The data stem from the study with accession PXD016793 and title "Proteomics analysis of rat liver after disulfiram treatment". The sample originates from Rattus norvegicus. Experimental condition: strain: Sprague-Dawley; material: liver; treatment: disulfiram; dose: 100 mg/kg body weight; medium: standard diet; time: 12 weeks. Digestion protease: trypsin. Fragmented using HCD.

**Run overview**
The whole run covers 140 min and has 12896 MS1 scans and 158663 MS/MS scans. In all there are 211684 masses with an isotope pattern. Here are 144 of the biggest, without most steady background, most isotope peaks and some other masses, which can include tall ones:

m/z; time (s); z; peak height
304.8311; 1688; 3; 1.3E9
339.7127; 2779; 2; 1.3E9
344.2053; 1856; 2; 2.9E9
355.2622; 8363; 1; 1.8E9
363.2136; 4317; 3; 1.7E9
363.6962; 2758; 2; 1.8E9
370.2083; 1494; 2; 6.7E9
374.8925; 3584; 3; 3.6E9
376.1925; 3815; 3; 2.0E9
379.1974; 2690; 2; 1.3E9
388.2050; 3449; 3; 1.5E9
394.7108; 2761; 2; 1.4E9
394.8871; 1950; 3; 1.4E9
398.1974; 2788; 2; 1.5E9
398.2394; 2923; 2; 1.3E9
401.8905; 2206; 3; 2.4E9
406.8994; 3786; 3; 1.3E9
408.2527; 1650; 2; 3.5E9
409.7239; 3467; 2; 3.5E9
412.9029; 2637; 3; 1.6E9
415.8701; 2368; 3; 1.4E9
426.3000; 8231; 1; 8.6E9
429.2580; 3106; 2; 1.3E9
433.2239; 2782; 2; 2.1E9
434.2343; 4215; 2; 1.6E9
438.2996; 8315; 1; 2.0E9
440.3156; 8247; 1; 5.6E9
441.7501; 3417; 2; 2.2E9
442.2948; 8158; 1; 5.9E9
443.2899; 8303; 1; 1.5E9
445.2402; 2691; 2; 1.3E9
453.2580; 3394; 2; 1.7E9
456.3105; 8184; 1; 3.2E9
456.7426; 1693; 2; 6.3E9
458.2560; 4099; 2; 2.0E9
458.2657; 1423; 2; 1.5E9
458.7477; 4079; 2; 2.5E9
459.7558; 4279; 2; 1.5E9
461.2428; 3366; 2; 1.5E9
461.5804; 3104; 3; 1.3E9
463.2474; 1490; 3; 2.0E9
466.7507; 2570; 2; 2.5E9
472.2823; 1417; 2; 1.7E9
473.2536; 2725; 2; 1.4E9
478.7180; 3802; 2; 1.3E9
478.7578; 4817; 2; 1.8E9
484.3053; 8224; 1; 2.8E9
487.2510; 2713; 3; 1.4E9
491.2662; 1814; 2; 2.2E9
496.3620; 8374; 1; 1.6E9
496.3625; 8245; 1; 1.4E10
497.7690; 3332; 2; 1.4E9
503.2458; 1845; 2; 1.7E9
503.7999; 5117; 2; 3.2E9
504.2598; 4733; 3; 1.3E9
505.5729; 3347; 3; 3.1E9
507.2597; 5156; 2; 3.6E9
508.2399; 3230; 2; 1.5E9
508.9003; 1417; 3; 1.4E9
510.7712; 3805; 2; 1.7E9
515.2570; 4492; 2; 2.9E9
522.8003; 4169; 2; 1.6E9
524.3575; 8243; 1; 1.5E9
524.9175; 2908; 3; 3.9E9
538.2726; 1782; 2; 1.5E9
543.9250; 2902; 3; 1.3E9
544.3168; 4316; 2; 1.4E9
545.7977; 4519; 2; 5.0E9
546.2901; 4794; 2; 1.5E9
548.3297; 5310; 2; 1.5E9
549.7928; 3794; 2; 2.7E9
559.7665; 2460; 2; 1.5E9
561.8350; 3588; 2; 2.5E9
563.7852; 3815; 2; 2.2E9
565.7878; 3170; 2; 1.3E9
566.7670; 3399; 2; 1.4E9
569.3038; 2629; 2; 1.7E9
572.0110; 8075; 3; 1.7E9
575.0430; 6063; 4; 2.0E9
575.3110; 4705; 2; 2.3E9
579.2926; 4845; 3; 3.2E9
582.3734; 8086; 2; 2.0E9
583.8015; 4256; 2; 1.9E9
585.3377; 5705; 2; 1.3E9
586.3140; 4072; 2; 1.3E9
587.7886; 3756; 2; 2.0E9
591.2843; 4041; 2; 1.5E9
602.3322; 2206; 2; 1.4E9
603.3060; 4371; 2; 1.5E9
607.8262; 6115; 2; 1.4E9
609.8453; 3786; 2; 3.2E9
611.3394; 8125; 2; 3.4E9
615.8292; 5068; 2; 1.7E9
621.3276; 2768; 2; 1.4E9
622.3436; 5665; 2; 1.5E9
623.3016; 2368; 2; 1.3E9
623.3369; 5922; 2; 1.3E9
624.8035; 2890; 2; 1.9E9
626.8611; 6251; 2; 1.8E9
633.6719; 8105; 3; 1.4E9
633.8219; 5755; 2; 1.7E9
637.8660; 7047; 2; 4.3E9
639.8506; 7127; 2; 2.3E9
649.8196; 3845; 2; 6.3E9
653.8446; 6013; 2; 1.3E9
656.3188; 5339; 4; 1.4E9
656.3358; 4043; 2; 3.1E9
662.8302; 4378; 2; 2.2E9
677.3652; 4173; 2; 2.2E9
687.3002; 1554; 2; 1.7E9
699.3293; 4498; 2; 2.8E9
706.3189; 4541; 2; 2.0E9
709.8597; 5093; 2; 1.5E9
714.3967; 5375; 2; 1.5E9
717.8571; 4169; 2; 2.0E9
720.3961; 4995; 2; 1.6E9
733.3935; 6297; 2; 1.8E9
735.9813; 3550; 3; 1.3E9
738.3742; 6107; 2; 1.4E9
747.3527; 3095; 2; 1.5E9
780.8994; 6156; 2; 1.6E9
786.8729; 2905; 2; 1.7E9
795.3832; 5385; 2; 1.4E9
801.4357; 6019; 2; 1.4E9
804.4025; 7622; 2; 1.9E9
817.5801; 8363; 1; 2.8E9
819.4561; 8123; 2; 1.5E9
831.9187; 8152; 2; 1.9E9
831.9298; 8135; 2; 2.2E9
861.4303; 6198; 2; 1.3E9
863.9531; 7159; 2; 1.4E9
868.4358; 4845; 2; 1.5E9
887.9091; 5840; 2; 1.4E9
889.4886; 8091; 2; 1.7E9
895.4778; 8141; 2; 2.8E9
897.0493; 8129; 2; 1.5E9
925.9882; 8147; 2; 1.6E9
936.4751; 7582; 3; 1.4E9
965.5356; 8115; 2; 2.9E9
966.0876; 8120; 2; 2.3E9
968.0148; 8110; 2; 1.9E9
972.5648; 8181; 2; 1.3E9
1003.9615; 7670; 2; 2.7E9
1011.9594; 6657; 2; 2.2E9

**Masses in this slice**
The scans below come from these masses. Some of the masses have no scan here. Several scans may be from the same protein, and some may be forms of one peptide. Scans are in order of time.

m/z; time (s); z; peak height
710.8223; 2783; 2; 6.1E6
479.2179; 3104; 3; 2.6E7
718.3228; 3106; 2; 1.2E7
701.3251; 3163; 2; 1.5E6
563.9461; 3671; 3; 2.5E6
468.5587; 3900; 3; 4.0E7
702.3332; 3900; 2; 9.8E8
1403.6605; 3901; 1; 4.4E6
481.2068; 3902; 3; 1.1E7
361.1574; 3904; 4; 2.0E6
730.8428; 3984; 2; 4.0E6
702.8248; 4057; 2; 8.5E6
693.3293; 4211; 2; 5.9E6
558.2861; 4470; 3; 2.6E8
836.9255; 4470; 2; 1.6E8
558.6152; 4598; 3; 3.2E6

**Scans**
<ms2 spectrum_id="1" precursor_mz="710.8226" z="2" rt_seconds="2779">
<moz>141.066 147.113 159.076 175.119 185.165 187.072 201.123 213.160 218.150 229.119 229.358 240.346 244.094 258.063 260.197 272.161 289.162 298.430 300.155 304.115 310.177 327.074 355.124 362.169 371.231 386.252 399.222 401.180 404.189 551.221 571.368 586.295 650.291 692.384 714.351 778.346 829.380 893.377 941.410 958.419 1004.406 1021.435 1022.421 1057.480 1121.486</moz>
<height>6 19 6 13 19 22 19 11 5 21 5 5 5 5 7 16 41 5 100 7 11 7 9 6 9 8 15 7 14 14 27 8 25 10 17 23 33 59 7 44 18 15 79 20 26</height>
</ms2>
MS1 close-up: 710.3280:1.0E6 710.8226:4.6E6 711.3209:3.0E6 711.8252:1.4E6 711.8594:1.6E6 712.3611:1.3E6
Plausible peptides:
#1 ADIVEN(deam)QVM(ox)DNR (confidence 98%)
Protein: Glutathione S-transferase Mu 1 (Gstm1, P04905)
Explained peaks: a2 (159.08), y1 (175.12), internal-IV-CO (185.17), b2 (187.07), internal-DI-CO (201.12), internal-IV (213.16), internal-DI (229.12), internal-N(deam)Q (244.09), a3 (272.16), y2 (289.16), b3 (300.16), a4 (371.23), b4 (399.22), y3 (404.19), y4 (551.22), y5-CH4SO (586.30), y5 (650.29), y6-CH4SO (714.35), y6 (778.35), y7-CH4SO (829.38), y7 (893.38), y8-CH4SO (958.42), y8-H2O (1004.41), y8 (1022.42), y9 (1121.49)

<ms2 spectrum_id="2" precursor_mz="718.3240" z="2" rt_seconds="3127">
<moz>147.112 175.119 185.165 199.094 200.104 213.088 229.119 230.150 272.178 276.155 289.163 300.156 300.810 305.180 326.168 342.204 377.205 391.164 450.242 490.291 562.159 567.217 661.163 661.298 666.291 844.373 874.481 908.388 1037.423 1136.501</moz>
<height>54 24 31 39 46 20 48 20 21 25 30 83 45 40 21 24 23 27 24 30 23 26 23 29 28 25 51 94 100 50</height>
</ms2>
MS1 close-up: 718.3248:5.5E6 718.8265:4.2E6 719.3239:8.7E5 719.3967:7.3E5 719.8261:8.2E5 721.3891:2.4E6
Against scan 1, the neutral mass is about 15.00 Da heavier. Recurring here: that scan's b3, y1 and y2. Moved by the same mass: that scan's y7 to 908.39, y8 to 1037.42, y9 to 1136.50.
Plausible peptides:
#1 ADIVENQVM(diox)DNR (confidence 90%)
Protein: Glutathione S-transferase Mu 1 (Gstm1, P04905)
Explained peaks: y1 (175.12), y2 (289.16), b3 (300.16), internal-IVE (342.20), internal-QVM(diox) (391.16), y4 (567.22), y5 (666.29), y7 (908.39), y8 (1037.42), y9 (1136.50)

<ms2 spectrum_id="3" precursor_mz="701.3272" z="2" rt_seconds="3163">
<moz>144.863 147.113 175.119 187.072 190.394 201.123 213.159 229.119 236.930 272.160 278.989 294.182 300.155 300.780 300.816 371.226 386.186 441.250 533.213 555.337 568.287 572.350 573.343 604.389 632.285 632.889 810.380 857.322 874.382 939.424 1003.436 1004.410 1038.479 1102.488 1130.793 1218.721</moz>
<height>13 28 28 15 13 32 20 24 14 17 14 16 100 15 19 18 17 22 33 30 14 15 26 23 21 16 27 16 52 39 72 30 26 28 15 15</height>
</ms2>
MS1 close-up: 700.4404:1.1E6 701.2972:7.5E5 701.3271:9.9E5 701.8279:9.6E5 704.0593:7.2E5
Compared with scan 1, this peptide measures about 18.99 Da lighter. The peaks in common include scan 1's b2, b3 and y1. Moved by the same mass: scan 1's y7 to 874.38, y8 to 1003.44, y9 to 1102.49.
Plausible peptides:
#1 ADIVENQVM(ox)D(-h2o)NR (confidence 85%)
Protein: Glutathione S-transferase Mu 1 (Gstm1, P04905)
Explained peaks: y1 (175.12), b2 (187.07), internal-DI-CO (201.12), internal-IV (213.16), internal-DI (229.12), a3 (272.16), b3 (300.16), y3 (386.19), y4 (533.21), y5-CH4SO (568.29), y5 (632.29), y7 (874.38), y8-CH4SO (939.42), y8 (1003.44), y9 (1102.49)

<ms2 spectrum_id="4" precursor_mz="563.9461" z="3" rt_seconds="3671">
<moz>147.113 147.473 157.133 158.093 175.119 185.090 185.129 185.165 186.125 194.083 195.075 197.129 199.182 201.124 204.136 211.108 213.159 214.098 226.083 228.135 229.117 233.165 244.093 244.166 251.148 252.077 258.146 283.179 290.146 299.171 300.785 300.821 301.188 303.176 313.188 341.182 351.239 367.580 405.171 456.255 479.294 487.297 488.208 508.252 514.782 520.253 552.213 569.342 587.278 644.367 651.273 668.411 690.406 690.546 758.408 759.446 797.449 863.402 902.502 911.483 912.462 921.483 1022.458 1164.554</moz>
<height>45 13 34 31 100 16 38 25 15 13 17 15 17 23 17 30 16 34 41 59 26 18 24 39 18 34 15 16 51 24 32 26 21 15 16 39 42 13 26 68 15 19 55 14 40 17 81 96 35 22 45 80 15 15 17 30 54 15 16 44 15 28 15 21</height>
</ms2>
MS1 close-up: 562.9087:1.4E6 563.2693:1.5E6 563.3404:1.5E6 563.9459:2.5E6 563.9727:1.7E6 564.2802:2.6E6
Compared with scan 1, the neutral mass is about 269.19 Da heavier. Recurring here: scan 1's y1. Moved by the same mass: that scan's b2 to 456.26 (b4 here), b3 to 569.34 (b5 here), b4 to 668.41 (b6 here).
Plausible peptides:
#1 IRADIVENQVM(ox)DN(deam)R (confidence 99%)
Protein: Glutathione S-transferase Mu 1 (Gstm1, P04905)
Explained peaks: y1-NH3 (158.09), y1 (175.12), y3-H2O++ (194.08), y2 (290.15), y3 (405.17), b4 (456.26), y4-CH4SO (488.21), y4 (552.21), b5 (569.34), y5-CH4SO (587.28), y5 (651.27), b6 (668.41), b7 (797.45), b8 (911.48)

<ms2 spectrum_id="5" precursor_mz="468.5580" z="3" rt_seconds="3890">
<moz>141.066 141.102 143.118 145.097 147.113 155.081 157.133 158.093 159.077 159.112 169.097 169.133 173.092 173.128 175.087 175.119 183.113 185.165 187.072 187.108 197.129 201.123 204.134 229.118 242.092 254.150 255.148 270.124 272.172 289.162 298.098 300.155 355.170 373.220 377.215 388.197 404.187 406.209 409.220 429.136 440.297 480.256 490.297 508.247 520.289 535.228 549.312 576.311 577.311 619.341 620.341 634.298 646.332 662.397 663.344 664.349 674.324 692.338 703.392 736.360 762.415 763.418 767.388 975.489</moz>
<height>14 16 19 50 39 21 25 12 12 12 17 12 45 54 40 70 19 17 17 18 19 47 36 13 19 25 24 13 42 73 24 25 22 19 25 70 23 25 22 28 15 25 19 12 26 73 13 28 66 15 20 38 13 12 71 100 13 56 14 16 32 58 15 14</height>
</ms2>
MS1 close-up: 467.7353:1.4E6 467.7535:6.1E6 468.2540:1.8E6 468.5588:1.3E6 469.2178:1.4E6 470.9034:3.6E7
Relative to scan 2, the neutral mass is about 31.98 Da lighter. The peaks in common include that scan's b3, y1 and y2. Moved by the same mass: scan 2's y4 to 535.23, y5 to 634.30.
Plausible peptides:
#1 ADIVENQVMDNR (confidence 99%)
Protein: Glutathione S-transferase Mu 1 (Gstm1, P04905)
Explained peaks: y1-NH3 (158.09), a2 (159.08), y1 (175.12), b2 (187.07), y2 (289.16), b3 (300.16), y3 (404.19), y4 (535.23), y5 (634.30)
Probable second peptide in the scan: MC(cam)HPSVDGFTPR, charge 3, m/z 468.54; its peaks: y2 (272.17), y3 (373.22), b3 (429.14), y4 (520.29), y5 (577.31), y6 (692.34), y9 (975.49)

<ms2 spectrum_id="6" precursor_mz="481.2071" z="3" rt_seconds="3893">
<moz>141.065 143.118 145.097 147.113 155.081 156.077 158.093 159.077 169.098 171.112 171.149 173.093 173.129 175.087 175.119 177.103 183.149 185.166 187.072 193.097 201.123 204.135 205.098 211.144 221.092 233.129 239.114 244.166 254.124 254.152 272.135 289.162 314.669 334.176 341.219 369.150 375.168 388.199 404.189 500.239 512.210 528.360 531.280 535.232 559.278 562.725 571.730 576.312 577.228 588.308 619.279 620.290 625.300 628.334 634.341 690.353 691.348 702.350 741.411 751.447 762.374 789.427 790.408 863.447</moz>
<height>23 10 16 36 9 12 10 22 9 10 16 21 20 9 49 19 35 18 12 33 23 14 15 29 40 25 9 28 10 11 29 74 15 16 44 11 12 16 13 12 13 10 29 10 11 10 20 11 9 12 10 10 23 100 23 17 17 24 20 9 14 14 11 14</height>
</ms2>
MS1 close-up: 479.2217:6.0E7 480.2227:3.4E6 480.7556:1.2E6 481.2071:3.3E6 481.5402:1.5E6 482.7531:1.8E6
Compared with scan 5, this peptide measures about 37.95 Da heavier. Shared peaks include scan 5's b2, y1, y2, y3 and y4.
Plausible peptides:
#1 ADIVENQVMDNR with a calcium ion in place of two protons (+37.947 Da) (unlocalised) (confidence 90%)
Protein: Glutathione S-transferase Mu 1 (Gstm1, P04905)
Explained peaks: y1-NH3 (158.09), a2 (159.08), y1 (175.12), b2 (187.07), y2-NH3 (272.14), y2 (289.16), y3 (404.19), y4 (535.23), y9-H2O++ (562.73), y9++ (571.73)

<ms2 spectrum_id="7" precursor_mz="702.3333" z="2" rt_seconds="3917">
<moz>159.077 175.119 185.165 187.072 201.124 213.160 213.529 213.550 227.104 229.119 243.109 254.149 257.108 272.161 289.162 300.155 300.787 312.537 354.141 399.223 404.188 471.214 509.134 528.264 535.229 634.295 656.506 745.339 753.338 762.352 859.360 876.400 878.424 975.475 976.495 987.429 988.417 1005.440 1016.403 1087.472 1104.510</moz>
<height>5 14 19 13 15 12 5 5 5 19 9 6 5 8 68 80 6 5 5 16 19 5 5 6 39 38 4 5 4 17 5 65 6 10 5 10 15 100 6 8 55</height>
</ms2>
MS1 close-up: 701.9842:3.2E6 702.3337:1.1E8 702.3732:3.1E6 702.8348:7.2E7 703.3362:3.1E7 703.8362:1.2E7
Same neutral mass as scan 5, in a different charge state and at about the same time. Recurring here: that scan's b2, b3, y1, y2, y3, y4 and y5.
Plausible peptides:
#1 ADIVENQVMDNR (confidence 99%)
Protein: Glutathione S-transferase Mu 1 (Gstm1, P04905)
Explained peaks: a2 (159.08), y1 (175.12), internal-IV-CO (185.17), b2 (187.07), internal-DI-CO (201.12), internal-IV (213.16), internal-DI (229.12), internal-NQ (243.11), a3 (272.16), y2 (289.16), b3 (300.16), b4 (399.22), y3 (404.19), b5 (528.26), y4 (535.23), y5 (634.30), b7-NH3 (753.34), y6 (762.35), y7 (876.40), y8-H2O (987.43), y8-NH3 (988.42), y8 (1005.44), y9 (1104.51)

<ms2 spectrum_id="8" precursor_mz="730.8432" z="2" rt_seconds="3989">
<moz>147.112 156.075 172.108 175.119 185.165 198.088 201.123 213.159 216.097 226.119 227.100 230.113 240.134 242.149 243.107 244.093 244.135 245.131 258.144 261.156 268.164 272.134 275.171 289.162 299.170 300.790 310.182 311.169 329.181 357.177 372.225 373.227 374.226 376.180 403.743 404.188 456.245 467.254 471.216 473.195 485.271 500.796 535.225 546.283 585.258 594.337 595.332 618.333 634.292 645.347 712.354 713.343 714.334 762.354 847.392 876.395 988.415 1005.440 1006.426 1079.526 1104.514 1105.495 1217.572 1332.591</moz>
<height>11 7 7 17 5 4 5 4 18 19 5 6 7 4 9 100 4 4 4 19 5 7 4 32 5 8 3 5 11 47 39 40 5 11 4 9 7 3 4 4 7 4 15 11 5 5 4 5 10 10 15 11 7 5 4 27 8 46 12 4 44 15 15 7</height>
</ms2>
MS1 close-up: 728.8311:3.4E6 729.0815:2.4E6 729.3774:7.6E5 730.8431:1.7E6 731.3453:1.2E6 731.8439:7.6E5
Relative to scan 5, this peptide measures about 57.02 Da heavier. The peaks in common include that scan's y1, y2, y3, y4 and y5. Moved by the same mass: that scan's b2 to 244.09, b3 to 357.18.
Plausible peptides:
#1 (cam)-ADIVENQVMDNR (confidence 70%)
Protein: Glutathione S-transferase Mu 1 (Gstm1, P04905), if the peptide is right
Explained peaks: y1 (175.12), internal-IV-CO (185.17), internal-IV (213.16), a2 (216.10), internal-NQ (243.11), b2 (244.09), y2-NH3 (272.13), y2 (289.16), a3 (329.18), b3 (357.18), y3 (404.19), b4 (456.25), internal-VENQ (471.22), y4 (535.23), y5 (634.29), y6 (762.35), y7 (876.40), y8-NH3 (988.42), y8 (1005.44), y9 (1104.51)

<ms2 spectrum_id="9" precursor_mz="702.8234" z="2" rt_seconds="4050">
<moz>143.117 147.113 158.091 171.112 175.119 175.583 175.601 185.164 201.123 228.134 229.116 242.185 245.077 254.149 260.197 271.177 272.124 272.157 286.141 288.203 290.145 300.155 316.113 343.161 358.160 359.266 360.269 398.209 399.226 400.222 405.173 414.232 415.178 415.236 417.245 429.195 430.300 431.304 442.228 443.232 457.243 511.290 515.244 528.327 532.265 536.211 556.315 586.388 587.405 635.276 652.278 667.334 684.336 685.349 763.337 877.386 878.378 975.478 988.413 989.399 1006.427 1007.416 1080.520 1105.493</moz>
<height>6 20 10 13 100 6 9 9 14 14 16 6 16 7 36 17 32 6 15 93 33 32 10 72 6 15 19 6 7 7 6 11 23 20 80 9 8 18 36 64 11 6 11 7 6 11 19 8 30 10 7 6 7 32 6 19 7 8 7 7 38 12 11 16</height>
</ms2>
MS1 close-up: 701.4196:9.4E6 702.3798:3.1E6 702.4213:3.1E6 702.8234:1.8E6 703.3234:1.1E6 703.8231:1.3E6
Relative to scan 5, the neutral mass is about 0.98 Da heavier. Shared peaks include that scan's b3 and y1. Shifted by that mass: that scan's y2 to 290.15, y3 to 405.17, y4 to 536.21, y5 to 635.28.
Plausible peptides:
#1 ADIVENQVMDN(deam)R (confidence 99%)
Protein: Glutathione S-transferase Mu 1 (Gstm1, P04905)
Explained peaks: y1-NH3 (158.09), y1 (175.12), a3 (272.16), y2 (290.15), b3 (300.16), internal-VEN (343.16), b4 (399.23), y3 (405.17), y4 (536.21), y5 (635.28), y6 (763.34), y7 (877.39), y8-H2O (988.41), y8-NH3 (989.40), y8 (1006.43), y9 (1105.49)

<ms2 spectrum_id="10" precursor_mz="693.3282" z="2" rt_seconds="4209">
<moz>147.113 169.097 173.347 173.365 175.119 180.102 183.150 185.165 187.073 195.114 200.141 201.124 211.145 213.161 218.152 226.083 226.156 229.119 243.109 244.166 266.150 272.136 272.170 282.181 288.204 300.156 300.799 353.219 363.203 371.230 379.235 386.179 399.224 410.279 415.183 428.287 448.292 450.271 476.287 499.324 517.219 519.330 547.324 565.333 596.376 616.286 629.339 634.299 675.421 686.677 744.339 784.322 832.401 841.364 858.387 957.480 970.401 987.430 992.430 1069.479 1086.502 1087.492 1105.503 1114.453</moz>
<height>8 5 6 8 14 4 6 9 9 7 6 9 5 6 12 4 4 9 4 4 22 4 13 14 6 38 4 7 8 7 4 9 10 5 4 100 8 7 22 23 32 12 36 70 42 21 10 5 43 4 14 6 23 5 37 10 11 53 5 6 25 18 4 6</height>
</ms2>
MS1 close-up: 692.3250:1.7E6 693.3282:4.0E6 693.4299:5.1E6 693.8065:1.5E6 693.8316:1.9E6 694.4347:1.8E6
Compared with scan 3, the neutral mass is about 16.00 Da lighter. Recurring here: scan 3's b2, b3, y1 and y3. Shifted by that mass: scan 3's y4 to 517.22, y5 to 616.29, y7 to 858.39, y8 to 987.43, y9 to 1086.50.
Plausible peptides:
#1 ADIVENQVMD(-h2o)NR (confidence 90%)
Protein: Glutathione S-transferase Mu 1 (Gstm1, P04905)
Explained peaks: y1 (175.12), b2 (187.07), y2-NH3 (272.14), b3 (300.16), a4 (371.23), y3 (386.18), b4 (399.22), y4 (517.22), y5 (616.29), y6 (744.34), y7-NH3 (841.36), y7 (858.39), y8-NH3 (970.40), y8 (987.43), y9-NH3 (1069.48), y9 (1086.50)

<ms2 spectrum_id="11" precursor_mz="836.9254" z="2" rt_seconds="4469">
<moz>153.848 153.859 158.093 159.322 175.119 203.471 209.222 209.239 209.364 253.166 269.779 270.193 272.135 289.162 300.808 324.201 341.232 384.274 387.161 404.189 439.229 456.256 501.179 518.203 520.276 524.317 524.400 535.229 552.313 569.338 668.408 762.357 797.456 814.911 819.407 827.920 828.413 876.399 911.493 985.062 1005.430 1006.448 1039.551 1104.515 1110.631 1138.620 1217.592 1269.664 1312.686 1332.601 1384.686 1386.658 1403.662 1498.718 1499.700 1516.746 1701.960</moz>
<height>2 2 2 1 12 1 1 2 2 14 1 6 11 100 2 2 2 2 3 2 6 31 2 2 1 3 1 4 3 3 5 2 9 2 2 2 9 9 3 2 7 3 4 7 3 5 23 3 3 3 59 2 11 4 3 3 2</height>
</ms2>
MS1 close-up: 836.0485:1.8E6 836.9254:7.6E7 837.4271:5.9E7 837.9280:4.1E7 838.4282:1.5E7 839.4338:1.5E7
Against scan 5, the neutral mass is about 269.18 Da heavier. Recurring here: that scan's y1, y2, y3 and y4. Moved by the same mass: scan 5's b2 to 456.26 (b4 here), b3 to 569.34 (b5 here).
Plausible peptides:
#1 IRADIVENQVMDNR (confidence 99%)
Protein: Glutathione S-transferase Mu 1 (Gstm1, P04905)
Explained peaks: y1-NH3 (158.09), y1 (175.12), b2-NH3 (253.17), b2 (270.19), y2-NH3 (272.14), y2 (289.16), b3-NH3 (324.20), b3 (341.23), y3-NH3 (387.16), y3 (404.19), b4-NH3 (439.23), b4 (456.26), y4-NH3 (518.20), b9++ (520.28), y4 (535.23), b5-NH3 (552.31), b5 (569.34), b6 (668.41), y6 (762.36), b7 (797.46), precursor-H2O++ (827.92), precursor-NH3++ (828.41), y7 (876.40), b8 (911.49), y8 (1005.43), b9 (1039.55), y9 (1104.52), a10 (1110.63), b10 (1138.62), y10 (1217.59), b11 (1269.66), b12 (1384.69), y12 (1403.66), b13 (1498.72)

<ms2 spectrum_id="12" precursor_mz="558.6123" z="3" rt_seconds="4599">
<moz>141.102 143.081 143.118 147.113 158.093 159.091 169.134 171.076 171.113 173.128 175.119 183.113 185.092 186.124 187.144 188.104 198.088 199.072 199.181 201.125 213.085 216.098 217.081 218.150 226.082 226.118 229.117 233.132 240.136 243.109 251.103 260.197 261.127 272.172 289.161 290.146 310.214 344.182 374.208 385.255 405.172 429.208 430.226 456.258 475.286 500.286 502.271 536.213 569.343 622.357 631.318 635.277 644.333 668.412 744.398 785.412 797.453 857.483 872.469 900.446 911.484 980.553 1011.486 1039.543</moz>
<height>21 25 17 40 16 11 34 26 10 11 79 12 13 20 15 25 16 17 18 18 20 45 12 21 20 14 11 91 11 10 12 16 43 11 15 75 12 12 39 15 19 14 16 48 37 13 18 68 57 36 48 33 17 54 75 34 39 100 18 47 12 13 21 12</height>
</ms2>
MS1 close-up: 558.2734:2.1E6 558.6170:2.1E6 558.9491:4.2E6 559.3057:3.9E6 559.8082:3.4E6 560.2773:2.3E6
Against scan 11, this peptide measures about 0.98 Da heavier. Recurring here: that scan's b4, b5, b6, b7, b8, b9 and y1. Shifted by that mass: that scan's y2 to 290.15, y3 to 405.17, y4 to 536.21.
Plausible peptides:
#1 IRADIVENQVMDN(deam)R (confidence 99%)
Protein: Glutathione S-transferase Mu 1 (Gstm1, P04905)
Explained peaks: y1-NH3 (158.09), y1 (175.12), y2 (290.15), y3 (405.17), b4 (456.26), y4 (536.21), b5 (569.34), y5 (635.28), b6 (668.41), b7 (797.45), b8 (911.48), b9 (1039.54)

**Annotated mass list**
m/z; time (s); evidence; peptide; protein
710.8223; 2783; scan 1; ADIVEN(deam)QVM(ox)DNR; Gstm1
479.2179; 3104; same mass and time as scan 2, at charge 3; ADIVENQVM(diox)DNR; Gstm1
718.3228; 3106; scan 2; ADIVENQVM(diox)DNR; Gstm1
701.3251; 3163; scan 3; ADIVENQVM(ox)D(-h2o)NR; Gstm1
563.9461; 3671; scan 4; IRADIVENQVM(ox)DN(deam)R; Gstm1
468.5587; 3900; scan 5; ADIVENQVMDNR; Gstm1
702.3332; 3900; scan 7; ADIVENQVMDNR; Gstm1
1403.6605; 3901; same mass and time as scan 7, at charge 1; ADIVENQVMDNR; Gstm1
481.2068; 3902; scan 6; ADIVENQVMDNR, carrying a calcium ion in place of two protons (+37.947 Da) at an undetermined site; Gstm1
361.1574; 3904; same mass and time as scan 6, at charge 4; ADIVENQVMDNR plus a calcium ion in place of two protons (+37.947 Da), site not determined; Gstm1
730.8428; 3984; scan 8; (cam)-ADIVENQVMDNR (uncertain); Gstm1, if the peptide is right
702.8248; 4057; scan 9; ADIVENQVMDN(deam)R; Gstm1
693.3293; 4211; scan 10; ADIVENQVMD(-h2o)NR; Gstm1
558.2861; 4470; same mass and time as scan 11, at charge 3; IRADIVENQVMDNR; Gstm1
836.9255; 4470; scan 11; IRADIVENQVMDNR; Gstm1
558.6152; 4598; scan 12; IRADIVENQVMDN(deam)R; Gstm1

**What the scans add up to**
- Scans 1, 2, 3, 4, 5, 6, 7, 9, 10, 11 and 12: 2 peptides of Glutathione S-transferase Mu 1 (Gstm1, P04905). These scans cover residues 95-108 of its 218 residues. Scan 8 may belong here too.